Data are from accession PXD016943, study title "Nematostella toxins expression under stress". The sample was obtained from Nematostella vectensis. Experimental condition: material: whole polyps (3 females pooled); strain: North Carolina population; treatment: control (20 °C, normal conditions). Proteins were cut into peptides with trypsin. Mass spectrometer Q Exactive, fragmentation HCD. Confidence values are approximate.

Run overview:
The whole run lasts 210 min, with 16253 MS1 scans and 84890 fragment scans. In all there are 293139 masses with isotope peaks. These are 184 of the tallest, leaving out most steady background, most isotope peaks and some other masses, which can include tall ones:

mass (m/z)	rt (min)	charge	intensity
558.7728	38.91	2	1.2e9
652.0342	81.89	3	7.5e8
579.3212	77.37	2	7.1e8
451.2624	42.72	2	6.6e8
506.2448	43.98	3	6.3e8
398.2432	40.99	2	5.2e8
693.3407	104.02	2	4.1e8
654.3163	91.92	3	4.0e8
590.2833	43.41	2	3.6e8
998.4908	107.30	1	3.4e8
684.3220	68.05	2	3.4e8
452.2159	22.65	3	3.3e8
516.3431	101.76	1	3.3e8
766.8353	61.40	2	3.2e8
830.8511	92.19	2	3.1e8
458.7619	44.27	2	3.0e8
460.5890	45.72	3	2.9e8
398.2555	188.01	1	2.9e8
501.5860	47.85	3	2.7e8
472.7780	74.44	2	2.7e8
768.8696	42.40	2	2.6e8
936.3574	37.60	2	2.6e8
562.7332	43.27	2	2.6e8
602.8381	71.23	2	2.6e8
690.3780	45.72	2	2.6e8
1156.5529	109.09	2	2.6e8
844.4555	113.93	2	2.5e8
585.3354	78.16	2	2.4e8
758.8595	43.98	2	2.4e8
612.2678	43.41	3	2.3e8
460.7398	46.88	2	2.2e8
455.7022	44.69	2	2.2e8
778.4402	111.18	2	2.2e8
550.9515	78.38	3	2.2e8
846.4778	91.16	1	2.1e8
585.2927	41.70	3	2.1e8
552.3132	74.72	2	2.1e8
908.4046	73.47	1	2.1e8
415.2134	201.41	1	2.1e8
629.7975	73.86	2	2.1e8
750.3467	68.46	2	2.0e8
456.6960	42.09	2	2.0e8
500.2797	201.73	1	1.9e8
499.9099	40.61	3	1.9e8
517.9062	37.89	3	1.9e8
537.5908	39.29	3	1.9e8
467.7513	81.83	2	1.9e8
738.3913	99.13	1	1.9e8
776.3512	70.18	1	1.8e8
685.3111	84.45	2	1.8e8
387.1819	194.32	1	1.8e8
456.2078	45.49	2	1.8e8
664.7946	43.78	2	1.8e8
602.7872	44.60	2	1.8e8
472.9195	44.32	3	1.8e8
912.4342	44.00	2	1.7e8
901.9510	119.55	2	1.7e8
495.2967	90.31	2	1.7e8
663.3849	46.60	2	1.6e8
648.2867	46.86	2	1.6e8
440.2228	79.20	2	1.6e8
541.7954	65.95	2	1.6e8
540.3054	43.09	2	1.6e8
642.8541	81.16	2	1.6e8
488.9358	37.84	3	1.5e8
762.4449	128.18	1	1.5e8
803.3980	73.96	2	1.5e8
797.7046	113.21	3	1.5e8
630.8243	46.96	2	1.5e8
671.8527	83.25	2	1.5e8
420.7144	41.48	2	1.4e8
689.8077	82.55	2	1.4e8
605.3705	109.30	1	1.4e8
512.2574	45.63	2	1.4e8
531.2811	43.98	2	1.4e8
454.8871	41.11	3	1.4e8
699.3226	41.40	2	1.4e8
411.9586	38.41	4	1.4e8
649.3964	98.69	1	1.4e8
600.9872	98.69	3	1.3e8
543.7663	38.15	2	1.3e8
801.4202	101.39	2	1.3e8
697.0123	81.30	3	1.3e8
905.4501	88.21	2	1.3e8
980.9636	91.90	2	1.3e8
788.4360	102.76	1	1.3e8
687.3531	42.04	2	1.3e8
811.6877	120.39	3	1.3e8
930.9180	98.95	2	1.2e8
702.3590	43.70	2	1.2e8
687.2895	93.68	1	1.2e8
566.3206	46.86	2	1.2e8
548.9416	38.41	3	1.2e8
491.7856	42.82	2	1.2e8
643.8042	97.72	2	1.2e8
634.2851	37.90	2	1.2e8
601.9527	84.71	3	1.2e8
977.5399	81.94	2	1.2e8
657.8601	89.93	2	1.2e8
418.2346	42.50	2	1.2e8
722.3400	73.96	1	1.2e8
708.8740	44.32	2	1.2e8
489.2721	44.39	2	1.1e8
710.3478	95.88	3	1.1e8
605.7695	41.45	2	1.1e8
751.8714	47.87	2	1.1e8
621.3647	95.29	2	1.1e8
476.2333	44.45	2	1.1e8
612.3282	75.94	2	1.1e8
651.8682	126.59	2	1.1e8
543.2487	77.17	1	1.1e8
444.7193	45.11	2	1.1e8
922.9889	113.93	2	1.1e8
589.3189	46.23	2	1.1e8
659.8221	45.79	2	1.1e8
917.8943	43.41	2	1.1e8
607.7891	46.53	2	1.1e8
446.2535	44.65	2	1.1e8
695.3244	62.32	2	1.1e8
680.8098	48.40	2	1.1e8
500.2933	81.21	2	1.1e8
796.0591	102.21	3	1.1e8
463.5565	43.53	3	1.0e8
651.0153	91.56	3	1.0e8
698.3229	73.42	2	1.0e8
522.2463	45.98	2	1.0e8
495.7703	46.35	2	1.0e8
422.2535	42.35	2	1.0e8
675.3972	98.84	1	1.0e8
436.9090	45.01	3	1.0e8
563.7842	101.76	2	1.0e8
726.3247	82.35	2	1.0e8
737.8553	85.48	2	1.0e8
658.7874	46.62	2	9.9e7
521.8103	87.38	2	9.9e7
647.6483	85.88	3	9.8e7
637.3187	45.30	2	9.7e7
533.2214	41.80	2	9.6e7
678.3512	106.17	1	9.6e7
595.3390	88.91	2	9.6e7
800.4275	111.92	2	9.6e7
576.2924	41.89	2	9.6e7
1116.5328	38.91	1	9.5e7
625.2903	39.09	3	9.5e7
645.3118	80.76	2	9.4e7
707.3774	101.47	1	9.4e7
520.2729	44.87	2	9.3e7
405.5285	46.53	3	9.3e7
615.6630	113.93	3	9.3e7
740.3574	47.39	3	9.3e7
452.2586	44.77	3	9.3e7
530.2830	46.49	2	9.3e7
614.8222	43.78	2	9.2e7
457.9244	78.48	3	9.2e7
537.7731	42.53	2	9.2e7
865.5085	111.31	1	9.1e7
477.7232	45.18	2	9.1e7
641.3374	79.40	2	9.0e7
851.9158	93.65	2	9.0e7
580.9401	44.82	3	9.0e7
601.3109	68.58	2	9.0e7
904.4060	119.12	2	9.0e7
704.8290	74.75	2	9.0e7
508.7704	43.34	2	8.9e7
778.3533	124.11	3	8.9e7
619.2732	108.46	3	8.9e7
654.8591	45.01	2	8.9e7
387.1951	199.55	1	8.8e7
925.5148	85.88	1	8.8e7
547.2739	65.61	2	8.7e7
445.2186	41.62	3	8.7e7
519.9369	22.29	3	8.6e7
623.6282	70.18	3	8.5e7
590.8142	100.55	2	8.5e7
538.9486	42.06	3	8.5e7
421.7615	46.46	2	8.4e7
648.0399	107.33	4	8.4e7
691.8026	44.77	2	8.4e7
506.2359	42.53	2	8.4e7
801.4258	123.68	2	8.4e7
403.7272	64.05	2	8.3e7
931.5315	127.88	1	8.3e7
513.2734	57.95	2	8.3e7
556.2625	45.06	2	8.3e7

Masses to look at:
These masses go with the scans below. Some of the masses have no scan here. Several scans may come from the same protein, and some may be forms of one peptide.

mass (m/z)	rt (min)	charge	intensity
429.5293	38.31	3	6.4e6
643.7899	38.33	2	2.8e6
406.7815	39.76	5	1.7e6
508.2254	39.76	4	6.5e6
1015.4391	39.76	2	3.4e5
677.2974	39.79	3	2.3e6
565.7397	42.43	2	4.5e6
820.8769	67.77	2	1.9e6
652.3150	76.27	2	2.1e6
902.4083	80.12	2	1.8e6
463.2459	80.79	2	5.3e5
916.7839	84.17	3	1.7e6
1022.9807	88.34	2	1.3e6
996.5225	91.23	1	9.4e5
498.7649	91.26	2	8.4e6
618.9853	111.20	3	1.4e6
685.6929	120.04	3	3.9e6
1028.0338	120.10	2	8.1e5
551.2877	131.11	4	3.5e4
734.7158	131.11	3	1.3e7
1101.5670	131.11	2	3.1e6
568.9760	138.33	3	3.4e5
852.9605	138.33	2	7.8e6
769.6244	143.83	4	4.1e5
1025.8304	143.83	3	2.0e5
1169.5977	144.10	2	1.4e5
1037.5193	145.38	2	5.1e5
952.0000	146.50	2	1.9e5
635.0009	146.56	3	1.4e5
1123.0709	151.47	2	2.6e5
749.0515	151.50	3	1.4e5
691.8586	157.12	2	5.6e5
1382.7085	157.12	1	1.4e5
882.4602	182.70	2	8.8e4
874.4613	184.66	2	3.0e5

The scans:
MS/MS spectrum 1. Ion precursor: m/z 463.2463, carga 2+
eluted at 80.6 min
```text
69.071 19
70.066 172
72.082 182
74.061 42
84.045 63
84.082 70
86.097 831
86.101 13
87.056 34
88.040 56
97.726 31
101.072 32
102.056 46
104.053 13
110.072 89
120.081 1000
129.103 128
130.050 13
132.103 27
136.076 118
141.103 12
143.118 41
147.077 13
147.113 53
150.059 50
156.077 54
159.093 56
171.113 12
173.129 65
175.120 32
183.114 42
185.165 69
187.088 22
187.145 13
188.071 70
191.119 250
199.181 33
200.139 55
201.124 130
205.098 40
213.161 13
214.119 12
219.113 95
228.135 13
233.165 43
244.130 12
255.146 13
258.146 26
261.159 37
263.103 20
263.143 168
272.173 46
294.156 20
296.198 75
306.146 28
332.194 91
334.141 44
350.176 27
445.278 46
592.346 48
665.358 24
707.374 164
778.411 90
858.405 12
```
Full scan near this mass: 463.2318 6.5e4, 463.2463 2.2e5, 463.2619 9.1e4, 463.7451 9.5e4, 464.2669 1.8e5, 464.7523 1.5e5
Labelled peaks: imm(Q-NH3) 84.045 | imm(K-NH3) 84.082 | imm(L/I) 86.097 | imm(D) 88.040 | imm(Q) 101.072 | imm(F) 120.081 | y1-H2O+ 129.103 | int LG-CO 143.118 | y1+ 147.113 | int LG 171.113 | a2+ 191.119 | b2+ 219.113 | int FL-CO 233.165 | y2-NH3+ 258.146 | int FL 261.159 | int DF 263.103 | a3+ 306.146 | y3+ 332.194 | b3+ 334.141 | y4+ 445.278 | y5+ 592.346 | y6+ 707.374 | y7+ 778.411
Proposed sequence: FADFLGQK
Confidence in the match: secure, 99%
Protein: glutathione transferase (NEMVEDRAFT_v1g184426, A7S183)

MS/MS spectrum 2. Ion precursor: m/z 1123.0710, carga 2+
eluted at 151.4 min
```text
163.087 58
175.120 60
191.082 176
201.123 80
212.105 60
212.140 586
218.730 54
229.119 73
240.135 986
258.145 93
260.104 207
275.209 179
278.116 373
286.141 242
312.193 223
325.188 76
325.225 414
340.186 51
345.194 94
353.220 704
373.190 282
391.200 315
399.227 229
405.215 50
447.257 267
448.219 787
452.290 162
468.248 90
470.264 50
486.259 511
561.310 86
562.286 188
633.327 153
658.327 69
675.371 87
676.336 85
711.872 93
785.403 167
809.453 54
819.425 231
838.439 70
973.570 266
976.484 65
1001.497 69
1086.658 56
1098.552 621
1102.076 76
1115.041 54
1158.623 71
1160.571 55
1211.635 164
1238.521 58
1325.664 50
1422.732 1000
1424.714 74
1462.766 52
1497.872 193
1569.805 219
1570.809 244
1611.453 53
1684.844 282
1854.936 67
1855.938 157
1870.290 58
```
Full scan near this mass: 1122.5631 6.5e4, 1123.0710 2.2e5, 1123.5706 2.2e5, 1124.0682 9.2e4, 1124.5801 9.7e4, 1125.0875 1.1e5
Labelled peaks: a1+ 163.087 | b1+ 191.082 | int SL 201.123 | int PN 212.105 | int LD 229.119 | int SLG-H2O 240.135 | int SLG 258.145 | b2-H2O+ 260.104 | y2+ 275.209 | b2+ 278.116 | int GLD 286.141 | int PNL 325.188 | b3-H2O+ 373.190 | b3+ 391.200 | int LGLD 399.227 | y4+ 447.257 | b4+ 448.219 | b5+ 561.310 | y5+ 562.286 | b6-H2O+ 658.327 | y6+ 675.371 | b6+ 676.336 | y12++ 711.872 | y13++ 785.403 | y7+ 838.439 | y8+ 1001.497 | y9+ 1098.552 | y10+ 1211.635 | y11+ 1325.664 | y12+ 1422.732 | y13+ 1569.805 | y13+ isotope 1570.809 | y14+ 1684.844 | y16+ 1854.936
Proposed sequence: (carb)-FSLGLDFPNLPYYIDGDKK
Confidence in the match: probable, 90%
Protein: glutathione transferase (NEMVEDRAFT_v1g184426, A7S183)

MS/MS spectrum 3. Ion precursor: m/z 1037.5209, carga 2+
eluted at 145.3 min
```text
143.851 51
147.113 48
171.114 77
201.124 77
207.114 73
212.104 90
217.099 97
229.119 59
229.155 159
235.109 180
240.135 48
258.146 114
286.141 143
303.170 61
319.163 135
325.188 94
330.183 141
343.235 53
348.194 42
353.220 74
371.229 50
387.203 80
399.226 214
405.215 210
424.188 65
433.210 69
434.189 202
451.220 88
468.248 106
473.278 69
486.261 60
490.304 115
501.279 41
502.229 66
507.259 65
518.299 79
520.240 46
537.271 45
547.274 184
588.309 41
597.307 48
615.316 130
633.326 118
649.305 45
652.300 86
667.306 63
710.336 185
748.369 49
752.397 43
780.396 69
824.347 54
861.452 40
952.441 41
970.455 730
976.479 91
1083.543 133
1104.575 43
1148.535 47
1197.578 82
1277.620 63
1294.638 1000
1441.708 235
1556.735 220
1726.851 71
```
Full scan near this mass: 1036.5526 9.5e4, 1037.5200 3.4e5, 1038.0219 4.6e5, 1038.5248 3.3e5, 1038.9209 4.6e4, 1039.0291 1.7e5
Labelled peaks: y1+ 147.113 | int LG 171.114 | int SL 201.124 | a2+ 207.114 | int PN 212.104 | b2-H2O+ 217.099 | int LD 229.119 | b2+ 235.109 | int SLG-H2O 240.135 | int SLG 258.146 | int GLD 286.141 | y3+ 319.163 | int PNL 325.188 | b3-H2O+ 330.183 | b3+ 348.194 | int SLGL 371.229 | b4-H2O+ 387.203 | int LGLD 399.226 | b4+ 405.215 | int PYY 424.188 | int GLDF 433.210 | y4+ 434.189 | a5+ 490.304 | b5+ 518.299 | int LPYY 537.271 | y5+ 547.274 | b6-H2O+ 615.316 | b6+ 633.326 | int PYYID 652.300 | y6+ 710.336 | int PNLPYY 748.369 | a7+ 752.397 | b7+ 780.396 | y8-H2O+ 952.441 | y8+ 970.455 | y9+ 1083.543 | b10+ 1104.575 | y10+ 1197.578 | y11-NH3+ 1277.620 | y11+ 1294.638 | y12+ 1441.708 | y13+ 1556.735 | y15+ 1726.851
Proposed sequence: FSLGLDFPNLPYYIDGDK
Confidence in the match: secure, 99%
Protein: glutathione transferase (NEMVEDRAFT_v1g184426, A7S183)

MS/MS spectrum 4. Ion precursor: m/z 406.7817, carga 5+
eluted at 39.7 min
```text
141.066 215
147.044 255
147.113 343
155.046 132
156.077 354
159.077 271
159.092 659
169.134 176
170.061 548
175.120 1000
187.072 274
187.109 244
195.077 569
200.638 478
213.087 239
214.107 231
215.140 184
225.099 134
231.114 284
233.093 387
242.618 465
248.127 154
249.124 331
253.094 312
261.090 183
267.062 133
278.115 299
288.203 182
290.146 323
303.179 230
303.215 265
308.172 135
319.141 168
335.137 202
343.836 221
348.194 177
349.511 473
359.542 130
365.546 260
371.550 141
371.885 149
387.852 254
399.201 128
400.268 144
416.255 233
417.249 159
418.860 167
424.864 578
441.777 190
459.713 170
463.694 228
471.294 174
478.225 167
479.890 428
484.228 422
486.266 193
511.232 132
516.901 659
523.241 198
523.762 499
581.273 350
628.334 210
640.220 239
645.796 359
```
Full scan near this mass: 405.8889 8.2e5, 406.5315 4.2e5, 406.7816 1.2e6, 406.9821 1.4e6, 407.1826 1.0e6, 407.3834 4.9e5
Labelled peaks: y1+ 175.120 | y3++ 214.107 | y4++ 242.618 | b2-NH3+ 261.090 | b2+ 278.115 | y2+ 290.146 | b3+ 335.137 | y8+++ 349.511 | y9+++ 387.852 | y7++ 459.713 | y11+++ 479.890 | y4+ 484.228 | y8++ 523.762 | y9++ 581.273 | y10++ 645.796
Proposed sequence: YNGEEFEDKRYDGHDR
Confidence in the match: secure, 99%
Protein: glutathione transferase (NEMVEDRAFT_v1g184426, A7S183)

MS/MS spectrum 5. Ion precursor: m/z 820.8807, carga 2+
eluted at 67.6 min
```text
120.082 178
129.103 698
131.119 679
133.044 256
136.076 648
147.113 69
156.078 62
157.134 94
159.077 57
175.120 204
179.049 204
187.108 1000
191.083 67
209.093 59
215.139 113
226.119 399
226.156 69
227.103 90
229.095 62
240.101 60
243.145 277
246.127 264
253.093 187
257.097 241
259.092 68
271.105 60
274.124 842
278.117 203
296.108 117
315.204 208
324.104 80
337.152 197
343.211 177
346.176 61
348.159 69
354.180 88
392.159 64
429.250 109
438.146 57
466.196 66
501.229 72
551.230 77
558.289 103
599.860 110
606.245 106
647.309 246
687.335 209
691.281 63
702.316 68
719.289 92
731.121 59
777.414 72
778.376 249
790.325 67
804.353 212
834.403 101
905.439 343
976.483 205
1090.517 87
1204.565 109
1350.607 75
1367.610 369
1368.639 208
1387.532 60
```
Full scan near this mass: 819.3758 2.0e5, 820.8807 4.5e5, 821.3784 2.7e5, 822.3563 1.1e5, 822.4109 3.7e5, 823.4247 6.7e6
Labelled peaks: imm(F) 120.082 | imm(C(cam)) 133.044 | imm(Y) 136.076 | y2+ 187.108 | int KP 226.156 | int NN 229.095 | int NK 243.145 | a2+ 246.127 | int EE 259.092 | b2+ 274.124 | int YN 278.117 | int C(cam)Y-CO 296.108 | y3+ 315.204 | int C(cam)Y 324.104 | int AFE 348.159 | int YNN 392.159 | y4+ 429.250 | int C(cam)YN 438.146 | int EENK 501.229 | b4+ 551.230 | y5+ 558.289 | y6+ 687.335 | b6-NH3+ 719.289 | b7-NH3+ 790.325 | y7+ 834.403 | y8+ 905.439 | y9+ 976.483 | y10+ 1090.517 | y11+ 1204.565 | y12-NH3+ 1350.607
Proposed sequence: LC(cam)YNNAAFEENKPA
Confidence in the match: secure, 99%
Protein: glutathione transferase (NEMVEDRAFT_v1g184426, A7S183)

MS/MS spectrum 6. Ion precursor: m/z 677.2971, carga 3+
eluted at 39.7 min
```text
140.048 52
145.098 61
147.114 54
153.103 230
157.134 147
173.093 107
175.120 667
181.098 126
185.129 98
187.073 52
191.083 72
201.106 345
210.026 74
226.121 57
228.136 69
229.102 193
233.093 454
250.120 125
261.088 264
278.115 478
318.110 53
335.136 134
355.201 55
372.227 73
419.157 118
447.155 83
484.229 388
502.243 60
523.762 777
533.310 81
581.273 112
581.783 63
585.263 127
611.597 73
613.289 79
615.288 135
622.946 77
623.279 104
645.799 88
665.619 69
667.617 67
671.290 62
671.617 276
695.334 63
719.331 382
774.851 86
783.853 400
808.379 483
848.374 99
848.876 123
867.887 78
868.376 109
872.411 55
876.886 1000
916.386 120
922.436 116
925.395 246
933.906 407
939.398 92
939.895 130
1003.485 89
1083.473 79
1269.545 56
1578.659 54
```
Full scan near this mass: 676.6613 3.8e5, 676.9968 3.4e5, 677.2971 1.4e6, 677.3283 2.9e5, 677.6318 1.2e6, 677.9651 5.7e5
The same neutral mass as scan 4, in a different charge state and at about the same time. Shared peaks include scan 4's b2+, b3+, y1+, y4+, y8++, y9++ and y10++.
Labelled peaks: y1+ 175.120 | int GE 187.073 | a2+ 250.120 | b2-NH3+ 261.088 | b2+ 278.115 | b3-NH3+ 318.110 | b3+ 335.136 | b4-NH3+ 447.155 | y4+ 484.229 | y8++ 523.762 | y9++ 581.273 | y10++ 645.799 | precursor-H2O+++ 671.290 | precursor-NH3+++ 671.617 | y11++ 719.331 | y12-H2O++ 774.851 | y12++ 783.853 | y13++ 848.374 | y13++ isotope 848.876 | y14-H2O++ 867.887 | y14-NH3++ 868.376 | y14++ 876.886 | y15-NH3++ 925.395 | y15++ 933.906
Proposed sequence: YNGEEFEDKRYDGHDR
Confidence in the match: secure, 99%
Protein: glutathione transferase (NEMVEDRAFT_v1g184426, A7S183)

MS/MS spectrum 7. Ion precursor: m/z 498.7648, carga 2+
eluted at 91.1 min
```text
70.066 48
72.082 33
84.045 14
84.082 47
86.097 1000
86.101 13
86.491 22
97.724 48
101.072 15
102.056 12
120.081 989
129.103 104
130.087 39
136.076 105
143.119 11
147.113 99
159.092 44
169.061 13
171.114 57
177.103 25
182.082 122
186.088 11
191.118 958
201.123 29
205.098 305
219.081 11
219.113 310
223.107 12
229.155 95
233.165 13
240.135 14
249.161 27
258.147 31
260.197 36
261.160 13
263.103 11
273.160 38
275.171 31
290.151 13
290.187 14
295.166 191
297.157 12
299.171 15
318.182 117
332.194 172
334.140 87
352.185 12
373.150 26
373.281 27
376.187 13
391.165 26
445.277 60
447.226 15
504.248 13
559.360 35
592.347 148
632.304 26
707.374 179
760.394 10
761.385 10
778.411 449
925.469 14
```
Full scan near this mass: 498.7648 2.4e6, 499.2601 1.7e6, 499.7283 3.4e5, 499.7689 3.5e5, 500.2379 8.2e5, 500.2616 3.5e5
Relative to scan 1, the neutral mass is about 71.04 Da heavier. The peaks in common include that scan's y1+, y3+, y4+, y5+, y6+ and y7+. Moved by the same mass: that scan's b2+ to 290.151 (b3+ here).
Labelled peaks: imm(Q-NH3) 84.045 | imm(K-NH3) 84.082 | imm(L/I) 86.097 | imm(Q) 101.072 | imm(F) 120.081 | y1-H2O+ 129.103 | y1-NH3+ 130.087 | int LG-CO 143.119 | y1+ 147.113 | int LG 171.114 | int GQ 186.088 | a2+ 191.118 | b2+ 219.113 | int FL-CO 233.165 | y2-NH3+ 258.147 | int FL 261.160 | int DF 263.103 | y2+ 275.171 | b3+ 290.151 | int LGQ 299.171 | int FLG 318.182 | y3+ 332.194 | int FAD 334.140 | int DFL 376.187 | y4+ 445.277 | int ADFL 447.226 | y5+ 592.347 | y6+ 707.374 | y7-H2O+ 760.394 | y7-NH3+ 761.385 | y7+ 778.411
Proposed sequence: AFADFLGQK
Confidence in the match: secure, 99%
Protein: glutathione transferase (NEMVEDRAFT_v1g184426, A7S183)

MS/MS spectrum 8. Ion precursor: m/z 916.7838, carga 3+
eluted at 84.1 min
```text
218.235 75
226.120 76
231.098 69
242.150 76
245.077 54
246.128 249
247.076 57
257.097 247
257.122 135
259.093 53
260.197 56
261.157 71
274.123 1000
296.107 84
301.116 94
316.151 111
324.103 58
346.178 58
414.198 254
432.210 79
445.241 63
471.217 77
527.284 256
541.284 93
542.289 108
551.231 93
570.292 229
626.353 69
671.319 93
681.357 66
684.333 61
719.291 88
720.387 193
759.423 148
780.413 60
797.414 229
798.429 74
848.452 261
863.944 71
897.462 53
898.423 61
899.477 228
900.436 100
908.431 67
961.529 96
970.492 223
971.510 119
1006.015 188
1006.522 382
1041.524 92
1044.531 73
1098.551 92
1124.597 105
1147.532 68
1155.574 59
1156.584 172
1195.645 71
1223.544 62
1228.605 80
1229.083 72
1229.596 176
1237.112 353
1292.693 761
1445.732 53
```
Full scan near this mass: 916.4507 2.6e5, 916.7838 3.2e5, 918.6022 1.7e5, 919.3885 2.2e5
Labelled peaks: int EE-CO 231.098 | int IQ 242.150 | a2+ 246.128 | int NAA 257.122 | int EE 259.093 | y2+ 260.197 | b2+ 274.123 | int C(cam)Y-CO 296.107 | int C(cam)Y 324.103 | b4+ 551.231 | b6-NH3+ 719.291 | y7+ 720.387 | y8+ 848.452 | y9+ 961.529 | y17++ 970.492 | y18++ 1006.015 | y18++ isotope 1006.522 | y19++ 1041.524 | y20++ 1098.551 | y10+ 1124.597 | y21++ 1155.574 | y11+ 1195.645 | y22-NH3++ 1228.605 | y22++ 1237.112 | y12+ 1292.693
Proposed sequence: LC(cam)YNNAAFEENKPAYIQSAQSSIK via the M+2 peak
Confidence in the match: secure, 99%
Protein: glutathione transferase (NEMVEDRAFT_v1g184426, A7S183)

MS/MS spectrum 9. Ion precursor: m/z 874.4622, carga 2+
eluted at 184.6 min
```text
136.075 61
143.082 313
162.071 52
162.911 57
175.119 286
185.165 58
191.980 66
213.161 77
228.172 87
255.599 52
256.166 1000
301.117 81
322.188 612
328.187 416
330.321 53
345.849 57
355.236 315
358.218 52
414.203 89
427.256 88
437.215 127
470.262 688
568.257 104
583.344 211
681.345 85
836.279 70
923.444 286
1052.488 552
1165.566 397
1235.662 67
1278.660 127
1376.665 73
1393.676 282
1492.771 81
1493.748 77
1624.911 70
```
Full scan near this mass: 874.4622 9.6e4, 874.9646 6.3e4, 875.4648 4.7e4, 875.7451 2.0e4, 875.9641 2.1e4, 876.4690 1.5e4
Labelled peaks: b1+ 143.082 | y1+ 175.119 | int IV-CO 185.165 | int IV 213.161 | a2+ 228.172 | b2+ 256.166 | y2+ 322.188 | int IVD 328.187 | b3+ 355.236 | y3+ 437.215 | b4+ 470.262 | y4+ 568.257 | b5+ 583.344 | y5+ 681.345 | y7+ 923.444 | y8+ 1052.488 | y9+ 1165.566 | y10+ 1278.660 | y11-NH3+ 1376.665 | y11+ 1393.676
Proposed sequence: (carb)-VIVDILENQLMDFR
Confidence in the match: probable, 90%
Protein: glutathione transferase (NEMVEDRAFT_v1g184426, A7S183)

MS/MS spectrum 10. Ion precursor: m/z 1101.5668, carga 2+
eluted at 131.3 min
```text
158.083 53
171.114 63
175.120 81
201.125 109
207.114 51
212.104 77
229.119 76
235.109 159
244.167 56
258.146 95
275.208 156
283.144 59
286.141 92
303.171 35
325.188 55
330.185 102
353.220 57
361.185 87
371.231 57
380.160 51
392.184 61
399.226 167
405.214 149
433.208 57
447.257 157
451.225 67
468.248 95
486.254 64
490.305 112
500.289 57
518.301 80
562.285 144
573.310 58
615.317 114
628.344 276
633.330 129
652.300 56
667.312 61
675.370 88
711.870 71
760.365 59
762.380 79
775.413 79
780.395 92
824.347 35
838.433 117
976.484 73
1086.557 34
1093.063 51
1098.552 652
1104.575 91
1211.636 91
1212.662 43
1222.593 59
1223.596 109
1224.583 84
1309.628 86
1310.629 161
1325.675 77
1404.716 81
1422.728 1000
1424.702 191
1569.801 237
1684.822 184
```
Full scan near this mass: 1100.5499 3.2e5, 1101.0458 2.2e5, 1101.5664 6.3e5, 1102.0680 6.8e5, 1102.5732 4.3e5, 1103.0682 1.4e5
Compared with scan 2, this peptide measures about 43.01 Da lighter. Shared peaks include that scan's y7+, y9+, y10+, y11+, y12+, y12++, y13+ and y14+. Moved by the same mass: that scan's b2+ to 235.109, b4+ to 405.214, b5+ to 518.301, b6+ to 633.330.
Labelled peaks: int LG 171.114 | int SL 201.125 | a2+ 207.114 | int PN 212.104 | int LD 229.119 | b2+ 235.109 | int SLG 258.146 | y2+ 275.208 | int GLD 286.141 | int PNL 325.188 | b3-H2O+ 330.185 | int SLGL 371.231 | int YID 392.184 | int LGLD 399.226 | b4+ 405.214 | int GLDF 433.208 | y4+ 447.257 | a5+ 490.305 | b5-H2O+ 500.289 | b5+ 518.301 | y5+ 562.285 | b6-H2O+ 615.317 | b6+ 633.330 | int PYYID 652.300 | y6+ 675.370 | y12++ 711.870 | b7-H2O+ 762.380 | b7+ 780.395 | y7+ 838.433 | b10-H2O+ 1086.557 | y9+ 1098.552 | b10+ 1104.575 | y10+ 1211.636 | y11+ 1325.675 | y12-H2O+ 1404.716 | y12+ 1422.728 | y13+ 1569.801 | y14+ 1684.822
Proposed sequence: FSLGLDFPNLPYYIDGDKK
Confidence in the match: secure, 99%
Protein: glutathione transferase (NEMVEDRAFT_v1g184426, A7S183)

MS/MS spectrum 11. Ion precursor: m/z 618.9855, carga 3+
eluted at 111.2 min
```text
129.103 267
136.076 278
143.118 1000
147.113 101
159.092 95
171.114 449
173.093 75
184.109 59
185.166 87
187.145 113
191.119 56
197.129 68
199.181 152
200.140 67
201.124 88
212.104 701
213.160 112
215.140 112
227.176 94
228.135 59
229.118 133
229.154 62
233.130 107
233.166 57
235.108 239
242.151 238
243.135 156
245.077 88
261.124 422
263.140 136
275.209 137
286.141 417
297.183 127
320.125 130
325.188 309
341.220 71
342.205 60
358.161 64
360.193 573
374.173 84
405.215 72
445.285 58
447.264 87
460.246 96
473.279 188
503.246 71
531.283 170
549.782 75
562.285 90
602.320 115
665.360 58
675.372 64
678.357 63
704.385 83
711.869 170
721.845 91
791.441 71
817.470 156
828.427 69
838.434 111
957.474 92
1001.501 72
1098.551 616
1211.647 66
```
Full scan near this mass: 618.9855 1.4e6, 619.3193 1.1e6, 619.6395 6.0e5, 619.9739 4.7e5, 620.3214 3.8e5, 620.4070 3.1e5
Compared with scan 10, the neutral mass is about 347.18 Da lighter. The peaks in common include that scan's y2+, y5+, y6+, y7+, y9+ and y12++. Shifted by that mass: that scan's b5+ to 171.114 (b2+ here), b6+ to 286.141 (b3+ here).
Labelled peaks: y1-H2O+ 129.103 | imm(Y) 136.076 | a2+ 143.118 | y1+ 147.113 | b2+ 171.114 | y2+ 275.209 | b3+ 286.141 | int PNL 325.188 | y9++ 549.782 | y5+ 562.285 | y6+ 675.372 | y12++ 711.869 | y7+ 838.434 | y8+ 1001.501 | y9+ 1098.551
Proposed sequence: GLDFPNLPYYIDGDKK
Confidence in the match: secure, 99%
Protein: glutathione transferase (NEMVEDRAFT_v1g184426, A7S183)

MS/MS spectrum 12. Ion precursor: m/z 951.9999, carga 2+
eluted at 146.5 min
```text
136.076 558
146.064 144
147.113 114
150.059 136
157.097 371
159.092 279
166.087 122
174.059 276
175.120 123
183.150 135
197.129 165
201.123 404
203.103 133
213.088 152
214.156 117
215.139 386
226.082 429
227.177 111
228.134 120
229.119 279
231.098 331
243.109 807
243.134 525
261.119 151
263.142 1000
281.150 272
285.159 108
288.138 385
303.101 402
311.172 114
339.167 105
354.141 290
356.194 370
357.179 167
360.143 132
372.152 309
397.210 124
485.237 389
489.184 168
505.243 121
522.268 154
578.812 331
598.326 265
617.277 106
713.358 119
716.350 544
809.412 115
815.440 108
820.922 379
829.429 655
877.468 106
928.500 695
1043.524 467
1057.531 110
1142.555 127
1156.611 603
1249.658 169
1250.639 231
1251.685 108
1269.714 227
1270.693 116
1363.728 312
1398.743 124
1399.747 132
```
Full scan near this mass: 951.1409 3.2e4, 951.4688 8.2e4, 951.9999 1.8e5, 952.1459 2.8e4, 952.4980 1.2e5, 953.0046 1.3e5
Labelled peaks: y1+ 150.059 | a2+ 203.103 | b2-H2O+ 213.088 | b2+ 231.098 | y2+ 263.142 | int LEN-H2O 339.167 | int ENQ-H2O 354.141 | int NQL 356.194 | int LEN 357.179 | b3+ 360.143 | int ENQ 372.152 | int LENQ 485.237 | b4+ 489.184 | y4+ 505.243 | b9++ 522.268 | b10++ 578.812 | b5+ 617.277 | b6+ 716.350 | b14++ 820.922 | b7+ 829.429 | b15++ 877.468 | b8+ 928.500 | b9+ 1043.524 | y9-NH3+ 1057.531 | b10+ 1156.611 | b11-H2O+ 1251.685 | b11+ 1269.714 | b12+ 1398.743 | b12+ isotope 1399.747
Proposed sequence: TEEEKVIVDILENQLM
Confidence in the match: secure, 99%
Protein: glutathione transferase (NEMVEDRAFT_v1g184426, A7S183)

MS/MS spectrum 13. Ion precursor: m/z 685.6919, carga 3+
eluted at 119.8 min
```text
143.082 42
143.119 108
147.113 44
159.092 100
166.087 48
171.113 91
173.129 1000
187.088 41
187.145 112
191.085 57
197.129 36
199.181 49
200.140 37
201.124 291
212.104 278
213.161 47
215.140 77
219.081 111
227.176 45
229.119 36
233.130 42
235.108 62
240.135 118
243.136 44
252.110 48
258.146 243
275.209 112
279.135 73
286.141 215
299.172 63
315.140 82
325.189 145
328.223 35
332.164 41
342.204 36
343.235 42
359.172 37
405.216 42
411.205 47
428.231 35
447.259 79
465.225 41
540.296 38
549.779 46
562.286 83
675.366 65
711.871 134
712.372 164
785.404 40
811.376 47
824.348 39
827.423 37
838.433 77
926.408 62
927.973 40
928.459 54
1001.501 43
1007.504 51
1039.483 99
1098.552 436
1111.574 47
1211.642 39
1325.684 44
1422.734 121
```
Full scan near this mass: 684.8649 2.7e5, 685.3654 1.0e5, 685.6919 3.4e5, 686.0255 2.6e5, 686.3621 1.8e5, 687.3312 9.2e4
Relative to scan 10, this peptide measures about 147.07 Da lighter. Recurring here: that scan's y5+, y6+, y7+, y9+, y10+, y11+, y12+ and y12++. Shifted by that mass: that scan's b4+ to 258.146 (b3+ here).
Labelled peaks: int LG-CO 143.119 | y1+ 147.113 | int LG 171.113 | a2+ 173.129 | b2+ 201.124 | int PN 212.104 | int LD 229.119 | b3-H2O+ 240.135 | b3+ 258.146 | y2+ 275.209 | int GLD 286.141 | int PNL 325.189 | int FPN 359.172 | y7-NH3++ 411.205 | y4+ 447.259 | y9++ 549.779 | y5+ 562.286 | y6+ 675.366 | y12++ 711.871 | b7-H2O+ 712.372 | y13++ 785.404 | y7+ 838.433 | y16++ 927.973 | y8+ 1001.501 | y9+ 1098.552 | y10+ 1211.642 | y11+ 1325.684 | y12+ 1422.734
Proposed sequence: SLGLDFPNLPYYIDGDKK
Confidence in the match: secure, 99%
Protein: glutathione transferase (NEMVEDRAFT_v1g184426, A7S183)

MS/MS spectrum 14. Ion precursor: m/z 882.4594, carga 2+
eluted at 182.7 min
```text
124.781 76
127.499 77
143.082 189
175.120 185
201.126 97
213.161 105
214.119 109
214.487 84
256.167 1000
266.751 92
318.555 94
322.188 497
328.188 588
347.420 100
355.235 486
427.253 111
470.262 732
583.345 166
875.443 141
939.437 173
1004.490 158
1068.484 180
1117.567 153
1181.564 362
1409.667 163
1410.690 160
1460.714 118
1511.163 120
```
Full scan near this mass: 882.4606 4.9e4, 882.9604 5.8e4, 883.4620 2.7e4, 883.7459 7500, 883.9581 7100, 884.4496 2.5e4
Against scan 9, this peptide measures about 15.99 Da heavier. Recurring here: scan 9's b1+, b2+, b3+, b4+, b5+, y1+ and y2+. Shifted by that mass: scan 9's y7+ to 939.437, y8+ to 1068.484, y9+ to 1181.564, y11+ to 1409.667.
Labelled peaks: b1+ 143.082 | y1+ 175.120 | int IV 213.161 | b2+ 256.167 | y2+ 322.188 | int IVD 328.188 | b3+ 355.235 | b4+ 470.262 | b5+ 583.345 | y7-CH4SO+ 875.443 | y7+ 939.437 | y8+ 1068.484 | y9-CH4SO+ 1117.567 | y9+ 1181.564 | y11+ 1409.667
Proposed sequence: (carb)-VIVDILENQLM(ox)DFR
Confidence in the match: probable, 90%
Protein: glutathione transferase (NEMVEDRAFT_v1g184426, A7S183)

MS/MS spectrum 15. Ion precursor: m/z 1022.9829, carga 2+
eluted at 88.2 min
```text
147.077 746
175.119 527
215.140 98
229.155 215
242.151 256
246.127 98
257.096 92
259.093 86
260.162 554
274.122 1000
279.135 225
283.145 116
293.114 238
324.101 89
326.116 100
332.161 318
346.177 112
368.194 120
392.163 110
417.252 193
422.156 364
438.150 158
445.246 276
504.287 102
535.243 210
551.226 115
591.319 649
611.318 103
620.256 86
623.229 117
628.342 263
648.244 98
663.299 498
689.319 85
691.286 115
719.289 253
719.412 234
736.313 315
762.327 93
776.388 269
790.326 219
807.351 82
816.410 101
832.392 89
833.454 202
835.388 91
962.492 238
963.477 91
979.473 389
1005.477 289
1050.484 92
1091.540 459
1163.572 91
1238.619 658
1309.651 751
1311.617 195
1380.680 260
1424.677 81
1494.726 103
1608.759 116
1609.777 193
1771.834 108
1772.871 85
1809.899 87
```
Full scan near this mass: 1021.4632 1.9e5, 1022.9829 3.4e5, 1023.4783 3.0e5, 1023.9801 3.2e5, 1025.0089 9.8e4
Compared with scan 5, the neutral mass is about 404.20 Da heavier. Recurring here: that scan's b2+ and b4+. Shifted by that mass: scan 5's y2+ to 591.319 (y5+ here), y3+ to 719.412 (y6+ here), y4+ to 833.454 (y7+ here), y5+ to 962.492 (y8+ here), y6+ to 1091.540 (y9+ here).
Labelled peaks: y1+ 147.077 | y2-H2O+ 242.151 | a2+ 246.127 | int EE 259.093 | y2+ 260.162 | b2+ 274.122 | int C(cam)Y 324.101 | int PAY 332.161 | int PAYI 445.246 | b4+ 551.226 | y5+ 591.319 | b5-NH3+ 648.244 | b6-NH3+ 719.289 | y6+ 719.412 | b6+ 736.313 | b7-NH3+ 790.326 | b7+ 807.351 | y7+ 833.454 | y8+ 962.492 | y9+ 1091.540 | y10+ 1238.619 | y11+ 1309.651 | y12+ 1380.680 | y13+ 1494.726 | y14+ 1608.759 | y15+ 1771.834
Proposed sequence: LC(cam)YNNAAFEENKPAYIQ
Confidence in the match: secure, 99%
Protein: glutathione transferase (NEMVEDRAFT_v1g184426, A7S183)

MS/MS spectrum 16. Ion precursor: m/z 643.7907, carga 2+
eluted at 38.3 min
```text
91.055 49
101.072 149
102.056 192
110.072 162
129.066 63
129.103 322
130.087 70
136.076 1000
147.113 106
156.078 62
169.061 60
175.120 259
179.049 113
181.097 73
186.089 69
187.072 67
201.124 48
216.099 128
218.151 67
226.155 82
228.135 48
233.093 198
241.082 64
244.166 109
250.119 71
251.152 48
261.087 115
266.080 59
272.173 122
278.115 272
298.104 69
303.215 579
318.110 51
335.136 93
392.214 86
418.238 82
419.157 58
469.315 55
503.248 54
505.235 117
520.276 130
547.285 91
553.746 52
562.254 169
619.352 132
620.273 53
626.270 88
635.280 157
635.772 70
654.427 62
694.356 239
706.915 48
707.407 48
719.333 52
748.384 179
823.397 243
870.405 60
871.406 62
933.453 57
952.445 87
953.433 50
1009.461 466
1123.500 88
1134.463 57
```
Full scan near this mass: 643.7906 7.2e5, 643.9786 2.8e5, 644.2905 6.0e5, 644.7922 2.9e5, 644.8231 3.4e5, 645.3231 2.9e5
Against scan 6, the neutral mass is about 743.30 Da lighter. Shared peaks include that scan's b2+, b3+ and y1+. Moved by the same mass, divided by the ion's charge: scan 6's y14++ to 505.235 (y8++ here), y15++ to 562.254 (y9++ here).
Labelled peaks: imm(E) 102.056 | imm(Y) 136.076 | int GE-H2O 169.061 | y1+ 175.120 | int GE 187.072 | a2+ 250.119 | b2-NH3+ 261.087 | b2+ 278.115 | y2+ 303.215 | b3-NH3+ 318.110 | b3+ 335.136 | y3+ 418.238 | y8++ 505.235 | y4+ 547.285 | y9-NH3++ 553.746 | y9++ 562.254 | precursor-NH3++ 635.280 | y5+ 694.356 | y6+ 823.397 | y7+ 952.445 | y8+ 1009.461 | y9+ 1123.500
Proposed sequence: YNGEEFEDKR
Confidence in the match: secure, 99%
Protein: glutathione transferase (NEMVEDRAFT_v1g184426, A7S183)

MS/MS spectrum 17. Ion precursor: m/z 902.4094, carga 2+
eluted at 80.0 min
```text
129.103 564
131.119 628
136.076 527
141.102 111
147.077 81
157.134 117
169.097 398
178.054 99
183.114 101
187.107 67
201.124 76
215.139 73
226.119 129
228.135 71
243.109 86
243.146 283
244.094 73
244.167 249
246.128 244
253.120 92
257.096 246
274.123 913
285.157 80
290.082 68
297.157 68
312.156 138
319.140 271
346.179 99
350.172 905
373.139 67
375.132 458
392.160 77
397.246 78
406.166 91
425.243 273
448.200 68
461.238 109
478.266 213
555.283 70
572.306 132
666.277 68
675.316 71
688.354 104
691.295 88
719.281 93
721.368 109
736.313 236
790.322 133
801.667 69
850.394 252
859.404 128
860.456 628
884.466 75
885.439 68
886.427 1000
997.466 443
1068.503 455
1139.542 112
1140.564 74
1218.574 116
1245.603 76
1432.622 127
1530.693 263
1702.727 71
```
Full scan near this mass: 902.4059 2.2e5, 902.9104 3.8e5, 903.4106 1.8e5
Compared with scan 5, this peptide measures about 163.06 Da heavier. Recurring here: that scan's b2+. Shifted by that mass: that scan's y2+ to 350.172 (y3+ here), y3+ to 478.266 (y4+ here), y6+ to 850.394 (y7+ here), y7+ to 997.466 (y8+ here), y8+ to 1068.503 (y9+ here).
Labelled peaks: imm(Y) 136.076 | a2+ 246.128 | y2+ 253.120 | b2+ 274.123 | y3+ 350.172 | int EEN 373.139 | int YNN 392.160 | y4-NH3+ 461.238 | y4+ 478.266 | y12-H2O++ 675.316 | b6-NH3+ 719.281 | b6+ 736.313 | b7-NH3+ 790.322 | y7+ 850.394 | y8+ 997.466 | y9+ 1068.503 | y10+ 1139.542 | y13+ 1530.693
Proposed sequence: LC(cam)YNNAAFEENKPAY
Confidence in the match: secure, 99%
Protein: glutathione transferase (NEMVEDRAFT_v1g184426, A7S183)

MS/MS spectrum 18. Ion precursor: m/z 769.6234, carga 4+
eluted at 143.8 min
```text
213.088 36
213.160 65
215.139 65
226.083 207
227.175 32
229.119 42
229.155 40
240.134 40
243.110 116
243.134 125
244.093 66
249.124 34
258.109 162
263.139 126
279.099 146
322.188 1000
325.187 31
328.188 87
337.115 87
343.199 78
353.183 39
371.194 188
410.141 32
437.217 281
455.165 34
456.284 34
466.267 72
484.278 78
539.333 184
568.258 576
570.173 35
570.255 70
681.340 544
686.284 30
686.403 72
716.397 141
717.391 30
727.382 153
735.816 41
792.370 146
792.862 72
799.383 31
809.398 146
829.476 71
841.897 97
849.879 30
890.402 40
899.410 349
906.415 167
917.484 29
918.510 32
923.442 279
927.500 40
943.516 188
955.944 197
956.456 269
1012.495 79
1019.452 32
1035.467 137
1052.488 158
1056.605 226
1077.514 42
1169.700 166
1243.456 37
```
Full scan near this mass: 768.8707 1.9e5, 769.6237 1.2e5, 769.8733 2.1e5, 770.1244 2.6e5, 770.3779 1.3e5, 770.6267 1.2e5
Relative to scan 9, this peptide measures about 1327.55 Da heavier. Recurring here: scan 9's y2+, y3+, y4+, y5+, y7+ and y8+.
Labelled peaks: int VI 213.160 | int LE-CO 215.139 | int EN-H2O 226.083 | int IL 227.175 | int DI 229.119 | int NQ 243.110 | int LE 243.134 | int EN 244.093 | b2+ 279.099 | y2+ 322.188 | int IVD 328.188 | b3+ 410.141 | y3+ 437.217 | y4+ 568.258 | b4+ 570.173 | y5+ 681.340 | b11++ 686.284 | b12++ 735.816 | b13++ 792.370 | y6+ 809.398 | b14++ 841.897 | b15-H2O++ 890.402 | b15++ 899.410 | y7-NH3+ 906.415 | y7+ 923.442 | b16++ 955.944 | b17++ 1012.495 | y8-NH3+ 1035.467 | y8+ 1052.488 | b10+ 1243.456
Proposed sequence: YDMC(cam)GKTEEEKVIVDILENQLMDFR
Confidence in the match: secure, 99%
Protein: glutathione transferase (NEMVEDRAFT_v1g184426, A7S183)

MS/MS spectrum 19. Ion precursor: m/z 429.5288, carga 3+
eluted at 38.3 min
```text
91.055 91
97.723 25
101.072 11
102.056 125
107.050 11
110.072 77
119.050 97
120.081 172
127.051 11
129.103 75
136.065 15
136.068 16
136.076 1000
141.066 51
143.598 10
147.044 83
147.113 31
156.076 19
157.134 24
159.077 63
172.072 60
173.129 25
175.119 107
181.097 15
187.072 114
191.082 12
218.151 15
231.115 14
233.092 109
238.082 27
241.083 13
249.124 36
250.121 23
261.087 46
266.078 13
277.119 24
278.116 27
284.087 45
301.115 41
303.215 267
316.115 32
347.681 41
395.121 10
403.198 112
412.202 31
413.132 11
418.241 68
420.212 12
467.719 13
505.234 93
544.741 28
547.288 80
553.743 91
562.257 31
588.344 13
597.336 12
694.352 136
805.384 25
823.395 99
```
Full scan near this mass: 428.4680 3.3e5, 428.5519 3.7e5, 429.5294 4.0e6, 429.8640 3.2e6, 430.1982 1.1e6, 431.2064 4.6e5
Same neutral mass as scan 16, at another charge and at about the same time. The peaks in common include scan 16's y1+, y2+, y3+, y4+, y5+, y6+, y8++ and y9++.
Labelled peaks: imm(E) 102.056 | imm(F) 120.081 | imm(Y) 136.076 | y2-NH3++ 143.598 | int GE-CO 159.077 | int NG 172.072 | y1+ 175.119 | int GE 187.072 | int EF-CO 249.124 | a2+ 250.121 | b2-NH3+ 261.087 | int EF 277.119 | b2+ 278.116 | int NGE 301.115 | y2+ 303.215 | int GEE 316.115 | y5++ 347.681 | y6-H2O++ 403.198 | y6++ 412.202 | y3+ 418.241 | y7-H2O++ 467.719 | y8++ 505.234 | y4+ 547.288 | y9-NH3++ 553.743 | y9++ 562.257 | y5+ 694.352 | y6-H2O+ 805.384 | y6+ 823.395
Proposed sequence: YNGEEFEDKR
Confidence in the match: secure, 99%
Protein: glutathione transferase (NEMVEDRAFT_v1g184426, A7S183)

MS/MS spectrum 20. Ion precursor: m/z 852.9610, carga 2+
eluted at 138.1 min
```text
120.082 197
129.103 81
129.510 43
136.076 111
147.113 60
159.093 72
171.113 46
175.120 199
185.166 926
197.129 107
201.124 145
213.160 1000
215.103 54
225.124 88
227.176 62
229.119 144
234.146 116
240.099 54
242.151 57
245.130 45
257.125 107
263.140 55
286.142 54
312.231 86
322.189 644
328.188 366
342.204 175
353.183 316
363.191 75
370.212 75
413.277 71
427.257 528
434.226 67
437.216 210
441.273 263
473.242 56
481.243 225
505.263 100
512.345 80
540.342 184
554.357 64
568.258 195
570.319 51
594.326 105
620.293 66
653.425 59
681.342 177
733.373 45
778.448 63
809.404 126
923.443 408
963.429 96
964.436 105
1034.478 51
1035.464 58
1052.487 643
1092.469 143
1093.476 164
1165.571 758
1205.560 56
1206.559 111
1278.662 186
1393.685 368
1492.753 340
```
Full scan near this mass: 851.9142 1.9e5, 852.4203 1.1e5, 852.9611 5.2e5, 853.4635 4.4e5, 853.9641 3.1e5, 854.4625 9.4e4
Against scan 9, the neutral mass is about 43.00 Da lighter. Recurring here: that scan's y3+, y4+, y5+, y7+, y8+, y9+, y10+ and y11+. Moved by the same mass: that scan's b2+ to 213.160, b3+ to 312.231, b4+ to 427.257, b5+ to 540.342.
Labelled peaks: imm(F) 120.082 | y1+ 175.120 | a2+ 185.166 | int DI-CO 201.124 | b2+ 213.160 | int VD 215.103 | int IL 227.176 | int DI 229.119 | int QL 242.151 | b3+ 312.231 | y2+ 322.189 | int IVD 328.188 | int DIL 342.204 | b4+ 427.257 | y3+ 437.216 | int IVDI 441.273 | a5+ 512.345 | b5+ 540.342 | y4+ 568.258 | b6+ 653.425 | y5+ 681.342 | y6+ 809.404 | y7+ 923.443 | y8-H2O+ 1034.478 | y8-NH3+ 1035.464 | y8+ 1052.487 | y9+ 1165.571 | y10+ 1278.662 | y11+ 1393.685 | y12+ 1492.753
Proposed sequence: VIVDILENQLMDFR
Confidence in the match: secure, 99%
Protein: glutathione transferase (NEMVEDRAFT_v1g184426, A7S183)

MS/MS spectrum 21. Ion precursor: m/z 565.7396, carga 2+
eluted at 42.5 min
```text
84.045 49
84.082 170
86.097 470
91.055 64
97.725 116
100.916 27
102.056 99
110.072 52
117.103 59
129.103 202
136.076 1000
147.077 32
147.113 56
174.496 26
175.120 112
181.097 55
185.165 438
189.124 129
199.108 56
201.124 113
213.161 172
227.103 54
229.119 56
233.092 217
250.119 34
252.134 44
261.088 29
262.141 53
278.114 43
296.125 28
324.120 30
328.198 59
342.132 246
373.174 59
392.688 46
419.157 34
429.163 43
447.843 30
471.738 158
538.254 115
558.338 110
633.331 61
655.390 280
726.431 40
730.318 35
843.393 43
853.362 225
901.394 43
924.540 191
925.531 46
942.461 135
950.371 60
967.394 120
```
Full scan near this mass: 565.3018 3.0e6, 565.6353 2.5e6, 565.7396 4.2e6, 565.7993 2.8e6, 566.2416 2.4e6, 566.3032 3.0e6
Relative to scan 19, this peptide measures about 156.10 Da lighter. The peaks in common include scan 19's b2+. Moved by the same mass: scan 19's y2+ to 147.113 (y1+ here), y3+ to 262.141 (y2+ here), y5+ to 538.254 (y4+ here).
Labelled peaks: imm(E-H2O) 84.045 | imm(K-NH3) 84.082 | imm(E) 102.056 | y1-H2O+ 129.103 | imm(Y) 136.076 | y1+ 147.113 | a2+ 250.119 | b2-NH3+ 261.088 | y2+ 262.141 | b2+ 278.114 | y3-H2O+ 373.174 | y4+ 538.254 | y7+ 853.362 | y8-NH3+ 950.371 | y8+ 967.394
Proposed sequence: YNGEEFEDK
Confidence in the match: secure, 99%
Protein: glutathione transferase (NEMVEDRAFT_v1g184426, A7S183)

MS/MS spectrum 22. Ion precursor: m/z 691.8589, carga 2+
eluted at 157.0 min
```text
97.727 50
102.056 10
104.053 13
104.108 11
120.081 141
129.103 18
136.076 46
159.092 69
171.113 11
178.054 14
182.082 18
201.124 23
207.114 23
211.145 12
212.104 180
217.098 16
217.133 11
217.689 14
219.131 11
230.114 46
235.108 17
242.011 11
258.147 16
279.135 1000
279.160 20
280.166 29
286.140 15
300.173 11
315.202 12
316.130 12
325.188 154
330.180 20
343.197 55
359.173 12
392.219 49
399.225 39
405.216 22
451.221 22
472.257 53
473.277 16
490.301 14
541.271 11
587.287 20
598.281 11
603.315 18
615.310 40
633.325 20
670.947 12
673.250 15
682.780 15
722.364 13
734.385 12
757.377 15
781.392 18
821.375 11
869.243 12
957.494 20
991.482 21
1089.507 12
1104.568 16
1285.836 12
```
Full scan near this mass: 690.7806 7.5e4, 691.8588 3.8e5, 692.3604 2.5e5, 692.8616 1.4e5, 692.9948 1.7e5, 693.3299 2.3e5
Compared with scan 3, the neutral mass is about 691.32 Da lighter. Recurring here: that scan's b2+, b4+, b6+ and b10+. Moved by the same mass: that scan's y8+ to 279.135 (y2+ here), y9+ to 392.219 (y3+ here), y11+ to 603.315 (y5+ here).
Labelled peaks: imm(F) 120.081 | imm(Y) 136.076 | int LG 171.113 | y1+ 182.082 | int SL 201.124 | a2+ 207.114 | int LP 211.145 | int PN 212.104 | b2-H2O+ 217.098 | b2+ 235.108 | int SLG 258.147 | y2+ 279.135 | int GLD 286.140 | int PNL 325.188 | b3-H2O+ 330.180 | int FPN 359.173 | y3+ 392.219 | int LGLD 399.225 | b4+ 405.216 | int FPNL 472.257 | y5+ 603.315 | b6-H2O+ 615.310 | b6+ 633.325 | b9+ 991.482 | b10+ 1104.568
Proposed sequence: FSLGLDFPNLPY
Confidence in the match: secure, 99%
Protein: glutathione transferase (NEMVEDRAFT_v1g184426, A7S183)

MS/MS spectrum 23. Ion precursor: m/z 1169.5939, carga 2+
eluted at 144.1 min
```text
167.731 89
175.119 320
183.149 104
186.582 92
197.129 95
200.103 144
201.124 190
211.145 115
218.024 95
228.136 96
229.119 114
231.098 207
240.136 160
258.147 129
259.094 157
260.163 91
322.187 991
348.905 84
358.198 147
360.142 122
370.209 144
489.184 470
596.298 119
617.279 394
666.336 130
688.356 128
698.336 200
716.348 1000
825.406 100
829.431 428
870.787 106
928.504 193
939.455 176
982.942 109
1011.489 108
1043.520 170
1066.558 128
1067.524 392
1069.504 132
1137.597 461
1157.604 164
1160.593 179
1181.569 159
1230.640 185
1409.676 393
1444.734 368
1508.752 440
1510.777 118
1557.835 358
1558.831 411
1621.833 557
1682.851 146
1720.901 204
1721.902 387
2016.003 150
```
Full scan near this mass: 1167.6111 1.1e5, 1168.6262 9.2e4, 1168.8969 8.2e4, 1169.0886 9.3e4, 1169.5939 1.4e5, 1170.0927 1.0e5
Labelled peaks: y1+ 175.119 | int DI-CO 201.124 | int DI 229.119 | b2+ 231.098 | int EK-H2O 240.136 | int EK 258.147 | int EE 259.094 | y2+ 322.187 | b3+ 360.142 | b4+ 489.184 | b5+ 617.279 | a6+ 688.356 | b6-H2O+ 698.336 | b6+ 716.348 | b7+ 829.431 | b8+ 928.504 | b9+ 1043.520 | y9+ 1181.569 | y11+ 1409.676 | y12+ 1508.752 | y13-CH4SO+ 1557.835 | y13-CH4SO+ isotope 1558.831 | y13+ 1621.833 | y14+ 1720.901 | y14+ isotope 1721.902 | b17+ 2016.003
Proposed sequence: TEEEKVIVDILENQLM(ox)DFR via the M+1 peak
Confidence in the match: secure, 99%
Protein: glutathione transferase (NEMVEDRAFT_v1g184426, A7S183)

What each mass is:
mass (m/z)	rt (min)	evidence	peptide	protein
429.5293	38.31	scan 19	YNGEEFEDKR	glutathione transferase (A7S183)
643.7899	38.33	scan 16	YNGEEFEDKR	glutathione transferase (A7S183)
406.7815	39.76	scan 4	YNGEEFEDKRYDGHDR	glutathione transferase (A7S183)
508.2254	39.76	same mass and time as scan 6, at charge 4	YNGEEFEDKRYDGHDR	glutathione transferase (A7S183)
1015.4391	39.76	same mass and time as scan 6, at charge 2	YNGEEFEDKRYDGHDR	glutathione transferase (A7S183)
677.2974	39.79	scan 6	YNGEEFEDKRYDGHDR	glutathione transferase (A7S183)
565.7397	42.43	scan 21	YNGEEFEDK	glutathione transferase (A7S183)
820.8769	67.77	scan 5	LC(cam)YNNAAFEENKPA	glutathione transferase (A7S183)
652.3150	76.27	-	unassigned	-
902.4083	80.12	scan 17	LC(cam)YNNAAFEENKPAY	glutathione transferase (A7S183)
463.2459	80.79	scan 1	FADFLGQK	glutathione transferase (A7S183)
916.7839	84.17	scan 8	LC(cam)YNNAAFEENKPAYIQSAQSSIK via the M+2 peak	glutathione transferase (A7S183)
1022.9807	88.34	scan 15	LC(cam)YNNAAFEENKPAYIQ	glutathione transferase (A7S183)
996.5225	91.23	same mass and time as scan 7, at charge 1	AFADFLGQK	glutathione transferase (A7S183)
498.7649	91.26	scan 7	AFADFLGQK	glutathione transferase (A7S183)
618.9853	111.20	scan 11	GLDFPNLPYYIDGDKK	glutathione transferase (A7S183)
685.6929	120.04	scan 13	SLGLDFPNLPYYIDGDKK	glutathione transferase (A7S183)
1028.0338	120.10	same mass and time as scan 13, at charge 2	SLGLDFPNLPYYIDGDKK	glutathione transferase (A7S183)
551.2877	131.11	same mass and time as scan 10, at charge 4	FSLGLDFPNLPYYIDGDKK	glutathione transferase (A7S183)
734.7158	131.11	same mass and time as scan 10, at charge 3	FSLGLDFPNLPYYIDGDKK	glutathione transferase (A7S183)
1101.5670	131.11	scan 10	FSLGLDFPNLPYYIDGDKK	glutathione transferase (A7S183)
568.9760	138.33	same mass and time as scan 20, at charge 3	VIVDILENQLMDFR	glutathione transferase (A7S183)
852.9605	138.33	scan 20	VIVDILENQLMDFR	glutathione transferase (A7S183)
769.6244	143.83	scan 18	YDMC(cam)GKTEEEKVIVDILENQLMDFR	glutathione transferase (A7S183)
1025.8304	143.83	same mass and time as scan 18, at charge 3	YDMC(cam)GKTEEEKVIVDILENQLMDFR	glutathione transferase (A7S183)
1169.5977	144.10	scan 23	TEEEKVIVDILENQLM(ox)DFR via the M+1 peak	glutathione transferase (A7S183)
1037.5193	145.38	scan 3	FSLGLDFPNLPYYIDGDK	glutathione transferase (A7S183)
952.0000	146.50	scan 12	TEEEKVIVDILENQLM	glutathione transferase (A7S183)
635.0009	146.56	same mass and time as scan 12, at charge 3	TEEEKVIVDILENQLM	glutathione transferase (A7S183)
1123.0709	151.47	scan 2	(carb)-FSLGLDFPNLPYYIDGDKK	glutathione transferase (A7S183)
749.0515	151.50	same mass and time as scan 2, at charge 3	(carb)-FSLGLDFPNLPYYIDGDKK	glutathione transferase (A7S183)
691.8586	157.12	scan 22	FSLGLDFPNLPY	glutathione transferase (A7S183)
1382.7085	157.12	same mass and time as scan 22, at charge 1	FSLGLDFPNLPY	glutathione transferase (A7S183)
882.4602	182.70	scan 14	(carb)-VIVDILENQLM(ox)DFR	glutathione transferase (A7S183)
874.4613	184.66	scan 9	(carb)-VIVDILENQLMDFR	glutathione transferase (A7S183)

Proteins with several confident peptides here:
- Scans 1, 2, 3, 4, 5, 6, 7, 8, 9, 10, 11, 12, 13, 14, 15, 16, 17, 18, 19, 20, 21, 22 and 23: 18 peptides of glutathione transferase (NEMVEDRAFT_v1g184426, A7S183). These scans cover residues 23-38, 46-64, 82-106 and 112-144 of its 215 residues.